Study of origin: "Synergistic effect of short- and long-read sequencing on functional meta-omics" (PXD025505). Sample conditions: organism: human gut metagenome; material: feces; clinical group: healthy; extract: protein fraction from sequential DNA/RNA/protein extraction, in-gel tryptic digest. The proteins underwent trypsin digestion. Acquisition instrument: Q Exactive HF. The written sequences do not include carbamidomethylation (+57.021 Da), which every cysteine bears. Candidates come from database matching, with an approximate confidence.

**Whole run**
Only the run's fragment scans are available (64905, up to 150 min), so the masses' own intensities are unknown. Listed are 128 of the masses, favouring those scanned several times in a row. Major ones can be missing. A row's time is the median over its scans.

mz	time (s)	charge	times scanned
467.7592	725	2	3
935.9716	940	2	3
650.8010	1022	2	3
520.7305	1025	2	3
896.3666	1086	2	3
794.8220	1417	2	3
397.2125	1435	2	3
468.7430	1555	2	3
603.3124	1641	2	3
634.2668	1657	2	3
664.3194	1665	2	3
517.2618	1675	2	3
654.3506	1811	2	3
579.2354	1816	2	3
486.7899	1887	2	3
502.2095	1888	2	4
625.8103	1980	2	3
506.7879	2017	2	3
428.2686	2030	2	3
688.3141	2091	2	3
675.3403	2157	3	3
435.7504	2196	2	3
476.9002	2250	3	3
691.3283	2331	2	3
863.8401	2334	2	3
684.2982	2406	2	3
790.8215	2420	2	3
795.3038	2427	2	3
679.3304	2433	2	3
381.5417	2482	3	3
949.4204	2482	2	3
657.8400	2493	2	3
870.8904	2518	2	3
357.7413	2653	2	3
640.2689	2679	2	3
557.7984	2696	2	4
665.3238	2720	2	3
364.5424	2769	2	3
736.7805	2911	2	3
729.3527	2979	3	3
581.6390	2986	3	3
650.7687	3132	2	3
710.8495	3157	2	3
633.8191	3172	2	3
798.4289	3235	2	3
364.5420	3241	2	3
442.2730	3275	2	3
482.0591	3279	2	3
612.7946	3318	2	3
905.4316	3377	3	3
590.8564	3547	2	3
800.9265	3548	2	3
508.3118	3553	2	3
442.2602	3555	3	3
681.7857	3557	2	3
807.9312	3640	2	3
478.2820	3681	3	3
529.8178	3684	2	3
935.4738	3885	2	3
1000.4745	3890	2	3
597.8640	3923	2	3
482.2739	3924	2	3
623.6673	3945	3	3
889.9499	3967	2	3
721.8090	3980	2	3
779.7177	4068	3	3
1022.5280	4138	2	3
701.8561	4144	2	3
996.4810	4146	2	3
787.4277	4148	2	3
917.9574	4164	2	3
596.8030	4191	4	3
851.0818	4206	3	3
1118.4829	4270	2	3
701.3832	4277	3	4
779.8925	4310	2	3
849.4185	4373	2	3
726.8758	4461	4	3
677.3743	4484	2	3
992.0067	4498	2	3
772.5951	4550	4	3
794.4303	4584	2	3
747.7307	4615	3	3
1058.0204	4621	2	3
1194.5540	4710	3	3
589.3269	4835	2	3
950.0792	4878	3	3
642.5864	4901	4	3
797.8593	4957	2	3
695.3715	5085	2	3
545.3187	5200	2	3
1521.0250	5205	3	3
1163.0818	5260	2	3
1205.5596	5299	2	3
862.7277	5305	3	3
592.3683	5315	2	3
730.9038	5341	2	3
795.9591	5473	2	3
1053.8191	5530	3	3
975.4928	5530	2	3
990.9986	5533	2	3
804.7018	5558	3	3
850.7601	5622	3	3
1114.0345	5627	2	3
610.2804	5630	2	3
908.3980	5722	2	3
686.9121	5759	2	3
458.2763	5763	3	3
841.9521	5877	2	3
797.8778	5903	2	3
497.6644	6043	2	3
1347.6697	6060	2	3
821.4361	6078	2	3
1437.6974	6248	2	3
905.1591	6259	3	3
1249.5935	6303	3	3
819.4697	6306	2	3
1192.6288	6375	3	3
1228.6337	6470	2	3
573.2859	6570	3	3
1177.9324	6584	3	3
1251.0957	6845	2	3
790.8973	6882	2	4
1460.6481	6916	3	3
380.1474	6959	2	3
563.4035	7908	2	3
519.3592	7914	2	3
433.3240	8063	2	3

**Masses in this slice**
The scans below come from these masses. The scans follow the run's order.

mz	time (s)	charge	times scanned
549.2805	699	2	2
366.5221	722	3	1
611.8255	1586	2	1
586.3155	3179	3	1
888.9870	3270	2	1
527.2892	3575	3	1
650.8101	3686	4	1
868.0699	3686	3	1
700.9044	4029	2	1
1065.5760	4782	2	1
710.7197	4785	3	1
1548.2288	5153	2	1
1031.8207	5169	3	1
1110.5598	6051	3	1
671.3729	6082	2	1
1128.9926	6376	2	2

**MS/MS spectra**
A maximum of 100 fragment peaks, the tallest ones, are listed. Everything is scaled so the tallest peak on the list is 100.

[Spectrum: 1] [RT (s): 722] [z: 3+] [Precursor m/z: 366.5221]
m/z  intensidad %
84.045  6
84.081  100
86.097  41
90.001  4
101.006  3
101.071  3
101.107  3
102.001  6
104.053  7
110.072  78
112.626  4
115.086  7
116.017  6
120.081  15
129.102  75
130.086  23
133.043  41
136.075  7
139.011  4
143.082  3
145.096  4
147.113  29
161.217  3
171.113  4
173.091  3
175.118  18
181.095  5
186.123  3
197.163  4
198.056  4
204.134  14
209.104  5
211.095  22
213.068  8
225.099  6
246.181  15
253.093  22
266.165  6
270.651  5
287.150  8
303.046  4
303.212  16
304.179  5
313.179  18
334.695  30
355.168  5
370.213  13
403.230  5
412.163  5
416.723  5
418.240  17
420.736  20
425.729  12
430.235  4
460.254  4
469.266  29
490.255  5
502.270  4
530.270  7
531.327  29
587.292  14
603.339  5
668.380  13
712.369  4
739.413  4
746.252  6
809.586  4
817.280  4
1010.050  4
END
Putative peptide: CPTAHIDRK (99%)
Labelled peaks: 84.081 = imm. K-NH3 | 86.097 = imm. L/I | 101.107 = imm. K | 110.072 = imm. H | 129.102 = y1-H2O+ | 130.086 = y1-NH3+ | 133.043 = a1+ | 145.096 = int TA-CO | 147.113 = y1+ | 173.091 = int TA | 209.104 = int AH | 266.165 = y4++ | 303.212 = y2+ | 313.179 = y8+++ | 334.695 = y5++ | 370.213 = y6++ | 412.163 = b4-H2O+ | 418.240 = y3+ | 420.736 = y7++ | 460.254 = y8-H2O++ | 469.266 = y8++ | 531.327 = y4+ | 668.380 = y5+ | 739.413 = y6+

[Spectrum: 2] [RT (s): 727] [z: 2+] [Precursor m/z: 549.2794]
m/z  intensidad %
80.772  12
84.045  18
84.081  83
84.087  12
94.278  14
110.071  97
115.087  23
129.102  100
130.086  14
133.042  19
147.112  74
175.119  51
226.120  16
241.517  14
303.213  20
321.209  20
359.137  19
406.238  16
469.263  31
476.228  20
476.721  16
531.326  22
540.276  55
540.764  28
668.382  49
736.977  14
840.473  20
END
Same neutral mass as scan 1, at another charge and at about the same time. Recurring here: scan 1's y1+, y2+, y4+, y5+ and y8++.
Putative peptide: CPTAHIDRK (99%)
Labelled peaks: 84.081 = imm. K-NH3 | 110.071 = imm. H | 129.102 = y1-H2O+ | 130.086 = y1-NH3+ | 133.042 = a1+ | 147.112 = y1+ | 303.213 = y2+ | 359.137 = b3+ | 469.263 = y8++ | 476.228 = b8++ | 531.326 = y4+ | 540.276 = parent-H2O++ | 540.764 = parent-NH3++ | 668.382 = y5+ | 840.473 = y7+

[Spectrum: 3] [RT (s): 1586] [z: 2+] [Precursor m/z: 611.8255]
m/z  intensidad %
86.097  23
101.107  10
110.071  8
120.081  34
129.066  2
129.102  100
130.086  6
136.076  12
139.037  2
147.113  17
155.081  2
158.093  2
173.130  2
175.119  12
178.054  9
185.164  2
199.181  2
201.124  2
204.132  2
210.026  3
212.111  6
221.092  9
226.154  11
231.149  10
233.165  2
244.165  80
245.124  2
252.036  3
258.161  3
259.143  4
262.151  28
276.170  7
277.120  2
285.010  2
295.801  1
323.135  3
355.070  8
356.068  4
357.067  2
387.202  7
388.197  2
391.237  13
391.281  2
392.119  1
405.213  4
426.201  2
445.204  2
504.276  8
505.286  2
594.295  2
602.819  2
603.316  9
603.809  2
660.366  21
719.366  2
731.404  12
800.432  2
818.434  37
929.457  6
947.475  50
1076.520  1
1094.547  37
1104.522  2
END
Putative peptide: KFESAGVIESR (99%)
Labelled peaks: 86.097 = imm. L/I | 101.107 = a1+ | 120.081 = imm. F | 129.066 = int AG | 158.093 = y1-NH3+ | 175.119 = y1+ | 245.124 = y2-NH3+ | 258.161 = b2-H2O+ | 259.143 = b2-NH3+ | 262.151 = y2+ | 276.170 = b2+ | 277.120 = int FE | 387.202 = b3-H2O+ | 405.213 = b3+ | 504.276 = y4+ | 602.819 = parent-H2O++ | 603.316 = parent-NH3++ | 660.366 = y6+ | 719.366 = b7+ | 731.404 = y7+ | 800.432 = y8-H2O+ | 818.434 = y8+ | 947.475 = y9+ | 1094.547 = y10+

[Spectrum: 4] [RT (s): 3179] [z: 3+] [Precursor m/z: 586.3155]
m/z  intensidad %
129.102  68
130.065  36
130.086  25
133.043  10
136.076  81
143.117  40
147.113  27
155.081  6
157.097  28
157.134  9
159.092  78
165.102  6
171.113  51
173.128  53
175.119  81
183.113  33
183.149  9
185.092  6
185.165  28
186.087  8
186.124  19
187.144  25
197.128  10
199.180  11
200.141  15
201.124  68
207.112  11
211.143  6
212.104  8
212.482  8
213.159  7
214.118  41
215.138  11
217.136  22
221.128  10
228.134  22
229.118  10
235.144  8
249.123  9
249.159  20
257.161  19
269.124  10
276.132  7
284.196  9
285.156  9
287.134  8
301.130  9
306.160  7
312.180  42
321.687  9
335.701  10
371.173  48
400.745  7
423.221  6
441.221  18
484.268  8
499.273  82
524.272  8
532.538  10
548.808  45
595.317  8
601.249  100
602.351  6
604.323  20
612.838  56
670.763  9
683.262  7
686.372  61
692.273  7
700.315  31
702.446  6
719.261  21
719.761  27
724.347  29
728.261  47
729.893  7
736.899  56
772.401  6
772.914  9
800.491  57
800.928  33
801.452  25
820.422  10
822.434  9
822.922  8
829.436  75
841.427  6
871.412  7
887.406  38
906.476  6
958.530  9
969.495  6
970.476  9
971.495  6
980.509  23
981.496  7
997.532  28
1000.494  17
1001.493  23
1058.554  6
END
Putative peptide: VGGATFQVPTEIRPD(+14.02)R (45%) / VGGATFQVPTEIR(+14.02)PDR (30%) / VGGATFQVPTE(+14.02)IRPDR (10%)
Localization is not certain.
Labelled peaks (top candidate): 129.102 = a2+ | 157.097 = b2+ | 175.119 = y1+ | 186.087 = int GGA | 186.124 = a3+ | 214.118 = b3+ | 257.161 = a4+ | 285.156 = b4+ | 287.134 = y2-NH3+ | 335.701 = y5++ | 499.273 = y8++ | 548.808 = y9++ | 604.323 = y10-NH3++ | 612.838 = y10++ | 686.372 = y11++ | 736.899 = y12++ | 800.928 = y14++ | 820.422 = y15-H2O++ | 829.436 = y15++ | 980.509 = y8-NH3+ | 997.532 = y8+

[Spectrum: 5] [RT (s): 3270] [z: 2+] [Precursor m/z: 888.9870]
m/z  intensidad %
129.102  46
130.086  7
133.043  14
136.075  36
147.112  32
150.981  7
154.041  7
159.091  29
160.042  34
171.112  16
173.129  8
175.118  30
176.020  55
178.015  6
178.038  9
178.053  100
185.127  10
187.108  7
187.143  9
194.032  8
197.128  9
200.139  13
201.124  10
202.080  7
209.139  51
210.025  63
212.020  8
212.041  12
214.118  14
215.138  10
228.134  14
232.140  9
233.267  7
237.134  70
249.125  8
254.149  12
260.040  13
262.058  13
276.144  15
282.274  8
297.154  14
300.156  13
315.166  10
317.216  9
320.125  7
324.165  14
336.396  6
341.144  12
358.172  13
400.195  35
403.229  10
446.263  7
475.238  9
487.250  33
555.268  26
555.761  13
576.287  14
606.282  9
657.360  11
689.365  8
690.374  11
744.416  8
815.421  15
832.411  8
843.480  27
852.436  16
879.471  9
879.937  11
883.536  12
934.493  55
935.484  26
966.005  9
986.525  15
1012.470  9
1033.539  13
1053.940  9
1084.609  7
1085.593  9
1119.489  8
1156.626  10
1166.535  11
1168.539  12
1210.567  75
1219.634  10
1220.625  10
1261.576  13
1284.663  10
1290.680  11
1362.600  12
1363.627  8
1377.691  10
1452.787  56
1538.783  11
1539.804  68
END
Putative peptide: KASLSASVVPVEYEGIK (90%)
Labelled peaks: 129.102 = y1-H2O+ | 130.086 = y1-NH3+ | 136.075 = imm. Y | 147.112 = y1+ | 200.139 = b2+ | 317.216 = y3+ | 446.263 = y4+ | 657.360 = b13-H2O++ | 689.365 = y13++ | 744.416 = b8+ | 843.480 = b9+ | 934.493 = y8+ | 1033.539 = y9+ | 1219.634 = y11+ | 1290.680 = y12+ | 1377.691 = y13+

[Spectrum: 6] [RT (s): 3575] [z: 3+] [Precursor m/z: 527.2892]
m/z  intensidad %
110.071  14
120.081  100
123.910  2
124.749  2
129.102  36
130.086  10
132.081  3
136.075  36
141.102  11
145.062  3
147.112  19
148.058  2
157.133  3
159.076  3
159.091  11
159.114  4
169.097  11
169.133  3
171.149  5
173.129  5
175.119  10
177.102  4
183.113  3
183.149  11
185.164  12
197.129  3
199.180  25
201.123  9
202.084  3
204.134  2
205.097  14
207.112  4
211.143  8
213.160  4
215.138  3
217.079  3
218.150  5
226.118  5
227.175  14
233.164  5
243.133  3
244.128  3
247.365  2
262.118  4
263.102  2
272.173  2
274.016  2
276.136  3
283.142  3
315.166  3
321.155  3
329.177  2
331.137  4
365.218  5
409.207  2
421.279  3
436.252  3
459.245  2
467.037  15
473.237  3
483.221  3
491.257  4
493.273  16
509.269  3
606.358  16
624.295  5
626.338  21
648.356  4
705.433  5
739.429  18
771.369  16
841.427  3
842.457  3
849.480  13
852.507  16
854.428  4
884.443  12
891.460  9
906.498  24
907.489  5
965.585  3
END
Putative peptide: none found

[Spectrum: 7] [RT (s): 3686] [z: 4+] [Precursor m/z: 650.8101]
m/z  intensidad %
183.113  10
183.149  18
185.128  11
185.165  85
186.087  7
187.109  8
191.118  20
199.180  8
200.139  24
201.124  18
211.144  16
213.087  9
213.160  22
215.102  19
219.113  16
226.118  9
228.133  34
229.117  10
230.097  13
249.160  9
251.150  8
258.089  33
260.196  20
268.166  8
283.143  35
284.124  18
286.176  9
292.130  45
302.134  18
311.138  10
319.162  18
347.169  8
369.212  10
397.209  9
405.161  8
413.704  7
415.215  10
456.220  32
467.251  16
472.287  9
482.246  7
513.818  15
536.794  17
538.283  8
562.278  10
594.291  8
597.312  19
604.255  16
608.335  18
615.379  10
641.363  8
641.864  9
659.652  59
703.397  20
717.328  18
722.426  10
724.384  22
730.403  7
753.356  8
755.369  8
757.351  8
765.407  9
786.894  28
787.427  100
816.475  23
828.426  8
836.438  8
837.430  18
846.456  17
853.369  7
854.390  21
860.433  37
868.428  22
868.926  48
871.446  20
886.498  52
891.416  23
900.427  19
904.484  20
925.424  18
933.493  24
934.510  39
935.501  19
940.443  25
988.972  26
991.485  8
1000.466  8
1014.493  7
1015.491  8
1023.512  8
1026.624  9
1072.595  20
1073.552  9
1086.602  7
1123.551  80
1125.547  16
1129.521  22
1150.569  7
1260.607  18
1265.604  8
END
Putative peptide: GAYFANPCFAQIHPTCIPVHGDK (90%)
Labelled peaks: 292.130 = b3+ | 302.134 = y3-NH3+ | 319.162 = y3+ | 347.169 = int FAQ | 456.220 = y4+ | 562.278 = y10++ | 604.255 = int PCFAQ | 659.652 = y17+++ | 786.894 = y14++ | 860.433 = y15++ | 940.443 = y16++ | 988.972 = y17++ | 1123.551 = y10+ | 1260.607 = y11+

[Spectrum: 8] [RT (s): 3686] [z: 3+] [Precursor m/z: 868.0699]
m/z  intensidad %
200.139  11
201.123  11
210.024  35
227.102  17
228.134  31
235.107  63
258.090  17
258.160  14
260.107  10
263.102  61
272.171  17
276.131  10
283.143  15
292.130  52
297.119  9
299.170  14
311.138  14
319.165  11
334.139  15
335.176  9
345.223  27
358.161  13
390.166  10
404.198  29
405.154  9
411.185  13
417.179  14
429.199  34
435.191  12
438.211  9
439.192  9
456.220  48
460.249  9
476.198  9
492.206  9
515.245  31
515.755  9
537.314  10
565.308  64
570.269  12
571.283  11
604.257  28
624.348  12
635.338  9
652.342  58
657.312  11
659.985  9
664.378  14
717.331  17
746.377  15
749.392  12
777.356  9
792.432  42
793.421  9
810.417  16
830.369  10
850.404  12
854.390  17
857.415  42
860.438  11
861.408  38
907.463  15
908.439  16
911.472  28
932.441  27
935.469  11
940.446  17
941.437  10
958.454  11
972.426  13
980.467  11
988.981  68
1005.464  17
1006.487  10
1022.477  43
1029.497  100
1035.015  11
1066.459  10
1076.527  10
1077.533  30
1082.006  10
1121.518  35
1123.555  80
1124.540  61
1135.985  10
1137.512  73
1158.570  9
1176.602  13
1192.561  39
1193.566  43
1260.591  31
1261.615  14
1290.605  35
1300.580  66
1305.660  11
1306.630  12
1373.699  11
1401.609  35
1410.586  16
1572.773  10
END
Putative peptide: GAYFAN(+0.98)PCFAQIHPTCIPVHGDK via the M+1 peak (85%)
Labelled peaks: 292.130 = b3+ | 319.165 = y3+ | 334.139 = int FAN(+0.98) | 438.211 = y4-H2O+ | 439.192 = b4+ | 456.220 = y4+ | 476.198 = int PCFA | 604.257 = int PCFAQ | 652.342 = y6+ | 830.369 = b15-NH3++ | 860.438 = y15++ | 907.463 = y8-H2O+ | 908.439 = y8-NH3+ | 940.446 = y16++ | 980.467 = y17-NH3++ | 988.981 = y17++ | 1082.006 = y19++ | 1123.555 = y10+ | 1260.591 = y11+ | 1373.699 = y12+ | 1572.773 = y14+

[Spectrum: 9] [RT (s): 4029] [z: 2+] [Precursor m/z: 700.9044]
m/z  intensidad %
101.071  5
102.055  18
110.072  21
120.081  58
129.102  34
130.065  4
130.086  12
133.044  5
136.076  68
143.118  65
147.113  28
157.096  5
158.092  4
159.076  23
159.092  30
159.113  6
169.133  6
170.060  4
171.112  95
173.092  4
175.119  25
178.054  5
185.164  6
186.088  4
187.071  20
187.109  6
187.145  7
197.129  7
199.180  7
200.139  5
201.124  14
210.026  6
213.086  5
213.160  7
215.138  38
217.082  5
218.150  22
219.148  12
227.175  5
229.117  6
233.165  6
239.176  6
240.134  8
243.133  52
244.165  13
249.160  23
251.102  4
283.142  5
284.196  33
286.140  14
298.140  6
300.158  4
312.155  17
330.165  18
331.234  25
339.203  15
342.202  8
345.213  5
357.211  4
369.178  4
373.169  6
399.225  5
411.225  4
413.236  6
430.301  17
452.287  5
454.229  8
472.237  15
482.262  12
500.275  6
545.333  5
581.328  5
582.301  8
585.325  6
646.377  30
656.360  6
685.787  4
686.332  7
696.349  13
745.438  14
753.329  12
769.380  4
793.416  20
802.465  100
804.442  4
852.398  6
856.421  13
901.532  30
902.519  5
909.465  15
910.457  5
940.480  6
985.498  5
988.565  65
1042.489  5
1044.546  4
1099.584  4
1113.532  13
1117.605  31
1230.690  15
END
Putative peptide: AVLESVGVTDVLAK (99%)
Labelled peaks: 102.055 = imm. E | 129.102 = y1-H2O+ | 130.086 = y1-NH3+ | 143.118 = a2+ | 147.113 = y1+ | 157.096 = int VG | 159.113 = int SV-CO | 171.112 = b2+ | 185.164 = int VL-CO | 187.109 = int SV | 200.139 = y2-H2O+ | 201.124 = y2-NH3+ | 213.160 = int VL | 215.138 = int LE-CO | 217.082 = int ES | 218.150 = y2+ | 243.133 = int LE | 284.196 = b3+ | 312.155 = int LES-H2O | 330.165 = int LES | 331.234 = y3+ | 342.202 = int VLE | 357.211 = int VGVT | 373.169 = int ESVG | 399.225 = int DVLA | 413.236 = b4+ | 430.301 = y4+ | 482.262 = b5-H2O+ | 500.275 = b5+ | 545.333 = y5+ | 581.328 = b6-H2O+ | 646.377 = y6+ | 656.360 = b7+ | 745.438 = y7+ | 802.465 = y8+ | 901.532 = y9+ | 988.565 = y10+ | 1117.605 = y11+ | 1230.690 = y12+

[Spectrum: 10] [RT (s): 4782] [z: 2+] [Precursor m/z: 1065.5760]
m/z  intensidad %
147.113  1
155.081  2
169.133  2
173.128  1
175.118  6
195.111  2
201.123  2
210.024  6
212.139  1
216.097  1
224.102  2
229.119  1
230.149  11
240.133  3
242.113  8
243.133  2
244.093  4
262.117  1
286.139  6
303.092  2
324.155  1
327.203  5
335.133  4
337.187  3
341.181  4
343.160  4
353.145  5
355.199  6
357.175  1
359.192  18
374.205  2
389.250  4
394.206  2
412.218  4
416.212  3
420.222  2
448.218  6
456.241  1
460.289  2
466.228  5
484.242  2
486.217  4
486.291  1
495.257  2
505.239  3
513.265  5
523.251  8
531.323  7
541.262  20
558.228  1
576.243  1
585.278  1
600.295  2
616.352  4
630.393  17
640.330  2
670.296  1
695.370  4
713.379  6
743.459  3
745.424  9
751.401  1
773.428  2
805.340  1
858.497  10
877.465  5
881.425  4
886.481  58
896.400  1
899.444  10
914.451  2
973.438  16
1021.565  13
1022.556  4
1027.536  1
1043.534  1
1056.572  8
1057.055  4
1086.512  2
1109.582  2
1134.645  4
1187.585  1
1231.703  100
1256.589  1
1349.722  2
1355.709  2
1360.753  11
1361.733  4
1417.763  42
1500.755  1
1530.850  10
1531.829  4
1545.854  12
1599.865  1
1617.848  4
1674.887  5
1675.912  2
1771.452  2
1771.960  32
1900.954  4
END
Putative peptide: TKEPGSLGEPLYLDVAATLR (99%)
Labelled peaks: 155.081 = int PG | 173.128 = int SL-CO | 175.118 = y1+ | 201.123 = int SL | 212.139 = b2-H2O+ | 224.102 = int PGS-H2O | 229.119 = int LD | 230.149 = b2+ | 242.113 = int PGS | 286.139 = int DVA | 337.187 = int KEP-H2O | 341.181 = b3-H2O+ | 355.199 = int KEP | 357.175 = int DVAA | 359.192 = b3+ | 374.205 = int PLY | 389.250 = y3+ | 412.218 = int KEPG | 456.241 = b4+ | 460.289 = y4+ | 495.257 = b5-H2O+ | 513.265 = b5+ | 531.323 = y5+ | 541.262 = int PGSLGE | 600.295 = b6+ | 616.352 = y11++ | 630.393 = y6+ | 695.370 = b7-H2O+ | 713.379 = b7+ | 745.424 = y7+ | 858.497 = y8+ | 881.425 = b9-H2O+ | 886.481 = y17++ | 899.444 = b9+ | 1021.565 = y9+ | 1056.572 = parent-H2O++ | 1057.055 = parent-NH3++ | 1109.582 = b11+ | 1134.645 = y10+ | 1231.703 = y11+ | 1360.753 = y12+ | 1417.763 = y13+ | 1500.755 = b14+ | 1530.850 = y14+ | 1599.865 = y15-H2O+ | 1674.887 = y16+ | 1771.960 = y17+

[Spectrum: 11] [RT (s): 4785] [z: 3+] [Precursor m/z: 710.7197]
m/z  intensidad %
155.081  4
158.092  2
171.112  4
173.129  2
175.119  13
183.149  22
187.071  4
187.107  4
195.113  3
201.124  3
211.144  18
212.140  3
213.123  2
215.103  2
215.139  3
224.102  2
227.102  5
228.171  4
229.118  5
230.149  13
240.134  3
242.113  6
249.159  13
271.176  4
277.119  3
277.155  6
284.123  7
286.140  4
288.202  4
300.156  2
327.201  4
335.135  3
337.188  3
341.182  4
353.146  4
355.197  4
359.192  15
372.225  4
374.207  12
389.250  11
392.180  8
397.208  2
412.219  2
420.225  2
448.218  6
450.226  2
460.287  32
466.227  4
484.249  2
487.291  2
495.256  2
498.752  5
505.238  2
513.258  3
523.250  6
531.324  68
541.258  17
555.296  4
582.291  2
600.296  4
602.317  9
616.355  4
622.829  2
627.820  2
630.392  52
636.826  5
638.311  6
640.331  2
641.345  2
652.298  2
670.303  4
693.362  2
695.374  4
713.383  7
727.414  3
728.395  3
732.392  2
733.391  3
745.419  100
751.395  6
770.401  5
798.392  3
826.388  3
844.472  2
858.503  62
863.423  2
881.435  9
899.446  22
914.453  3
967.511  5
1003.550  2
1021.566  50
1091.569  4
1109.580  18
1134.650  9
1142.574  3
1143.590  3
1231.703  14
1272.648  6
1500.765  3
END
Same neutral mass as scan 10, in a different charge state and at about the same time. The peaks in common include scan 10's y5+, y6+, y7+, y8+, y9+, y10+, y11+ and y11++.
Putative peptide: TKEPGSLGEPLYLDVAATLR (99%)
Labelled peaks: 155.081 = int PG | 158.092 = y1-NH3+ | 171.112 = int LG | 173.129 = int SL-CO | 175.119 = y1+ | 183.149 = int PL-CO | 187.071 = int GE | 187.107 = int DV-CO | 201.124 = int SL | 211.144 = int PL | 212.140 = b2-H2O+ | 213.123 = b2-NH3+ | 215.103 = int DV | 215.139 = int TL | 224.102 = int PGS-H2O | 227.102 = int EP | 229.118 = int LD | 230.149 = b2+ | 242.113 = int PGS | 249.159 = int LY-CO | 271.176 = y2-NH3+ | 277.155 = int LY | 284.123 = int EPG | 286.140 = int DVA | 288.202 = y2+ | 300.156 = int LGE | 337.188 = int KEP-H2O | 341.182 = b3-H2O+ | 355.197 = int KEP | 359.192 = b3+ | 372.225 = y3-NH3+ | 374.207 = int PLY | 389.250 = y3+ | 392.180 = int YLD | 397.208 = int LGEP | 412.219 = int KEPG | 450.226 = b9++ | 460.287 = y4+ | 487.291 = int PLYL | 495.256 = b5-H2O+ | 498.752 = b10++ | 531.324 = y5+ | 541.258 = int PGSLGE | 555.296 = b11++ | 582.291 = b6-H2O+ | 600.296 = b6+ | 602.317 = int PLYLD | 616.355 = y11++ | 627.820 = b12-H2O++ | 630.392 = y6+ | 636.826 = b12++ | 693.362 = b13++ | 695.374 = b7-H2O+ | 713.383 = b7+ | 727.414 = y7-H2O+ | 728.395 = y7-NH3+ | 745.419 = y7+ | 770.401 = b8+ | 858.503 = y8+ | 881.435 = b9-H2O+ | 899.446 = b9+ | 1003.550 = y9-H2O+ | 1021.566 = y9+ | 1091.569 = b11-H2O+ | 1109.580 = b11+ | 1134.650 = y10+ | 1231.703 = y11+ | 1272.648 = b12+ | 1500.765 = b14+

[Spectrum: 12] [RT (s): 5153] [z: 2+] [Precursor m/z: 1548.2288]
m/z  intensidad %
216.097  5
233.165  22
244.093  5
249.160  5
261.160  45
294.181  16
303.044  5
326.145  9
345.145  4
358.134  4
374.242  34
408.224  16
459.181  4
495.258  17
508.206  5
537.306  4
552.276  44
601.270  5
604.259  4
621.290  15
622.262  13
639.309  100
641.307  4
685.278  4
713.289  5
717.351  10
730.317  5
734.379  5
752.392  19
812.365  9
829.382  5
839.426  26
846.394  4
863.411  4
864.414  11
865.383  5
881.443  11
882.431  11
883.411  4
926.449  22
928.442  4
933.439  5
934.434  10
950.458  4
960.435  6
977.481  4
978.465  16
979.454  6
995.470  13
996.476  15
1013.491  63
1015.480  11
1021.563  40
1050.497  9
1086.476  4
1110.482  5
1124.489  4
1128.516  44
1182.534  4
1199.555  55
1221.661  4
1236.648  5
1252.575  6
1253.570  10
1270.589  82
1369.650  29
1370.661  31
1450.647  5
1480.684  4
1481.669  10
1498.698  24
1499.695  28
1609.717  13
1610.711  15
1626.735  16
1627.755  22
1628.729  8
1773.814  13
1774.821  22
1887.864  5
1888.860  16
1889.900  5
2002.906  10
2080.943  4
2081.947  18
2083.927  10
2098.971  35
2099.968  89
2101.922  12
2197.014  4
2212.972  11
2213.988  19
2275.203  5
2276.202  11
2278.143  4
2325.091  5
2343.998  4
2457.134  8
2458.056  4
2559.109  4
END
Putative peptide: FLLYTNENPNNFQEVAADSSSISGSNFK via the M+2 peak (35%) / FLLYTNENPN(+0.98)NFQEVAADSSSISGSNFK via the M+1 peak (25%) / FLLYTNENPNNFQ(+0.98)EVAADSSSISGSNFK via the M+1 peak (15%) / FLLYTNENPNN(+0.98)FQEVAADSSSISGSNFK via the M+1 peak (15%)
A deamidated peptide is hard to tell from a heavier isotope of the unmodified one.
Labelled peaks (top candidate): 216.097 = int TN | 233.165 = a2+ | 244.093 = int NE | 261.160 = b2+ | 294.181 = y2+ | 326.145 = int NPN | 358.134 = int NEN | 374.242 = b3+ | 408.224 = y3+ | 459.181 = int TNEN | 495.258 = y4+ | 508.206 = int YTNE | 537.306 = b4+ | 552.276 = y5+ | 601.270 = int PNNFQ | 621.290 = y6-H2O+ | 639.309 = y6+ | 730.317 = int PNNFQE | 734.379 = b6-H2O+ | 752.392 = b6+ | 839.426 = y8+ | 864.414 = b7-NH3+ | 881.443 = b7+ | 926.449 = y9+ | 977.481 = b8-H2O+ | 978.465 = b8-NH3+ | 995.470 = b8+ | 996.476 = y10-NH3+ | 1013.491 = y10+ | 1128.516 = y11+ | 1182.534 = y12-NH3+ | 1199.555 = y12+ | 1252.575 = y13-H2O+ | 1253.570 = y13-NH3+ | 1270.589 = y13+ | 1369.650 = y14+ | 1370.661 = y14+ 13C | 1450.647 = b12-NH3+ | 1480.684 = y15-H2O+ | 1481.669 = y15-NH3+ | 1498.698 = y15+ | 1499.695 = y15+ 13C | 1609.717 = y16-NH3+ | 1610.711 = y16-NH3+ 13C | 1626.735 = y16+ | 1773.814 = y17+ | 1774.821 = y17+ 13C | 1887.864 = y18+ | 1888.860 = y18+ 13C | 2080.943 = b18+ | 2081.947 = y20-NH3+ | 2098.971 = y20+ | 2099.968 = y20+ 13C | 2212.972 = y21+ | 2213.988 = y21+ 13C

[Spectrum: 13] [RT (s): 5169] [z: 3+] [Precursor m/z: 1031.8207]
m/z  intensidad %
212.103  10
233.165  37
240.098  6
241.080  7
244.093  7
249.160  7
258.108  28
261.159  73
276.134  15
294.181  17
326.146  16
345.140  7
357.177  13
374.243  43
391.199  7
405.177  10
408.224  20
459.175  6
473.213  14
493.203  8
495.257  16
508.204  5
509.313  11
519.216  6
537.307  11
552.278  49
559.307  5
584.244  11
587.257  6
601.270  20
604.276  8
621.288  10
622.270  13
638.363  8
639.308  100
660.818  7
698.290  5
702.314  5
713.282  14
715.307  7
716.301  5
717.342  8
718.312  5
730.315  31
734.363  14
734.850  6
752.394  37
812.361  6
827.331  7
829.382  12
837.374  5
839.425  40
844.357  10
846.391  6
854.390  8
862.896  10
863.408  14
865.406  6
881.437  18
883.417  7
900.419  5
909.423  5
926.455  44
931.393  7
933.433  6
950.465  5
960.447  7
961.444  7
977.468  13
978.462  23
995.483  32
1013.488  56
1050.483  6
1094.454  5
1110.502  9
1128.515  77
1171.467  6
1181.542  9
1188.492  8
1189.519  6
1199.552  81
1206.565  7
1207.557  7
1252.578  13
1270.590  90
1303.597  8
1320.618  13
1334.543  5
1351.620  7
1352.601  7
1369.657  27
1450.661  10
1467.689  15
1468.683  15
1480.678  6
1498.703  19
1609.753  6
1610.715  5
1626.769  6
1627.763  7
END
Putative peptide: FLLYTNENPNNFQEVAADSSSISGSNFK (99%)
Labelled peaks: 212.103 = int NP | 233.165 = a2+ | 240.098 = int QE-H2O | 244.093 = int NE | 258.108 = int QE | 261.159 = b2+ | 276.134 = int FQ | 294.181 = y2+ | 326.146 = int NPN | 345.140 = int TNE | 357.177 = int QEV | 374.243 = b3+ | 391.199 = y3-NH3+ | 405.177 = int FQE | 408.224 = y3+ | 473.213 = int PNNF | 495.257 = y4+ | 508.204 = int YTNE | 509.313 = a4+ | 519.216 = int NFQE | 537.307 = b4+ | 552.278 = y5+ | 601.270 = int PNNFQ | 639.308 = y6+ | 730.315 = int PNNFQE | 752.394 = b6+ | 839.425 = y8+ | 881.437 = b7+ | 909.423 = y9-NH3+ | 926.455 = y9+ | 977.468 = b8-H2O+ | 978.462 = b8-NH3+ | 995.483 = b8+ | 1013.488 = y10+ | 1110.502 = y11-H2O+ | 1128.515 = y11+ | 1181.542 = y12-H2O+ | 1199.552 = y12+ | 1252.578 = y13-H2O+ | 1270.590 = y13+ | 1303.597 = b11-NH3+ | 1320.618 = b11+ | 1369.657 = y14+ | 1450.661 = b12-NH3+ | 1467.689 = b12+ | 1468.683 = b12+ 13C | 1480.678 = y15-H2O+ | 1498.703 = y15+ | 1626.769 = y16+ | 1627.763 = y16+ 13C

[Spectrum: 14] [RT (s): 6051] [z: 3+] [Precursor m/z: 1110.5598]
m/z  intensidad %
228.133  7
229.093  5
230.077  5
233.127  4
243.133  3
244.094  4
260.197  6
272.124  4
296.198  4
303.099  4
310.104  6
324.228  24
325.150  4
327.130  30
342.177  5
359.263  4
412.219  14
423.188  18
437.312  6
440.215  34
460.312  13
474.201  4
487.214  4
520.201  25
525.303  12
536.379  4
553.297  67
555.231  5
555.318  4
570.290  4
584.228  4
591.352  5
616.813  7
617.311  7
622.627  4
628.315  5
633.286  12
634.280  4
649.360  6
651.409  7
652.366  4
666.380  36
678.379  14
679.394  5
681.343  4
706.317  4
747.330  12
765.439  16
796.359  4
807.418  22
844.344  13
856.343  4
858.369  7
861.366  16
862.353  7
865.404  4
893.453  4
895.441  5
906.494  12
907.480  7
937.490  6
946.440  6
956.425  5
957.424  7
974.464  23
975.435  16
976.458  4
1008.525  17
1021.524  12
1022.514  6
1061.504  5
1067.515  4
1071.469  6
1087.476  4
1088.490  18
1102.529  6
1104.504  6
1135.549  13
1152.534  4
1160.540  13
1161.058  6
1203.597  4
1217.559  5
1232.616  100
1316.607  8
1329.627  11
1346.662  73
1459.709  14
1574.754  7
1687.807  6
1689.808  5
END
Putative peptide: NDPLIIVDGAPYSGDINNINPNDVESMTVLK via the M+2 peak (90%) / NDPLIIVDGAPYSGDINN(+0.98)INPNDVESMTVLK via the M+1 peak (5%)
A deamidated peptide is hard to tell from a heavier isotope of the unmodified one.
Labelled peaks (top candidate): 228.133 = int IN | 229.093 = int NN | 230.077 = b2+ | 244.094 = int DGA | 260.197 = y2+ | 272.124 = int VDG | 310.104 = b3-NH3+ | 324.228 = int PLI | 327.130 = b3+ | 342.177 = int INN | 359.263 = y3+ | 412.219 = a4+ | 423.188 = b4-NH3+ | 437.312 = int PLII | 440.215 = b4+ | 460.312 = y4+ | 520.201 = int PYSGD | 525.303 = a5+ | 536.379 = int PLIIV | 553.297 = b5+ | 591.352 = y5+ | 616.813 = y11++ | 617.311 = y11++ 13C | 633.286 = int PYSGDI | 649.360 = b6-NH3+ | 651.409 = int PLIIVD | 666.380 = b6+ | 678.379 = y6+ | 765.439 = b7+ | 807.418 = y7+ | 906.494 = y8+ | 937.490 = b9+ | 1008.525 = b10+ | 1021.524 = y9+ | 1135.549 = y10+ | 1160.540 = y21++ | 1232.616 = y11+ | 1329.627 = y12-NH3+ | 1346.662 = y12+ | 1687.807 = y15+

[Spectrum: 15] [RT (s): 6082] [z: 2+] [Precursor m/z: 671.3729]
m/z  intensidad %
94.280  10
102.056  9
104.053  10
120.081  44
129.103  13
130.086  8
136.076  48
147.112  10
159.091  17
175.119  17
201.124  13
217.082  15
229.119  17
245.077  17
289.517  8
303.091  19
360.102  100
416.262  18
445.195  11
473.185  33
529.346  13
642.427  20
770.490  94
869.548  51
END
Putative peptide: DEDLVQLLLQR (99%)
Labelled peaks: 102.056 = imm. E | 175.119 = y1+ | 201.124 = int DL-CO | 217.082 = a2+ | 229.119 = int DL | 245.077 = b2+ | 360.102 = b3+ | 416.262 = y3+ | 445.195 = a4+ | 473.185 = b4+ | 529.346 = y4+ | 642.427 = y5+ | 770.490 = y6+ | 869.548 = y7+

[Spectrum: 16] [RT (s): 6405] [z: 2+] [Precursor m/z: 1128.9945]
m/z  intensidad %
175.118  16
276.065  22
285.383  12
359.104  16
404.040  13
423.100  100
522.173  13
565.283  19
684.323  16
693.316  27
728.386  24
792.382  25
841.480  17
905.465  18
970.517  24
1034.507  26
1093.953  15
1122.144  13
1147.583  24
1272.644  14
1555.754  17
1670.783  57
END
Putative peptide: unassigned

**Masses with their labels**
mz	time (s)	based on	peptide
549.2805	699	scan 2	CPTAHIDRK
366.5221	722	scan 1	CPTAHIDRK
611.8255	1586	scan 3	KFESAGVIESR
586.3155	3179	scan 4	VGGATFQVPTEIRPD(+14.02)R (site uncertain)
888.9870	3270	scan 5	KASLSASVVPVEYEGIK
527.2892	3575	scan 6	unknown
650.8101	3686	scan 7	GAYFANPCFAQIHPTCIPVHGDK
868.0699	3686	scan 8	GAYFAN(+0.98)PCFAQIHPTCIPVHGDK via the M+1 peak
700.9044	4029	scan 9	AVLESVGVTDVLAK
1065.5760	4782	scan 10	TKEPGSLGEPLYLDVAATLR
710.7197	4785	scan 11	TKEPGSLGEPLYLDVAATLR
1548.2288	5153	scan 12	FLLYTNENPNNFQEVAADSSSISGSNFK via the M+2 peak (uncertain)
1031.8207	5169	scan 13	FLLYTNENPNNFQEVAADSSSISGSNFK
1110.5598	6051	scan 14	NDPLIIVDGAPYSGDINNINPNDVESMTVLK via the M+2 peak
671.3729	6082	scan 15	DEDLVQLLLQR
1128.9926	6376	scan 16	unknown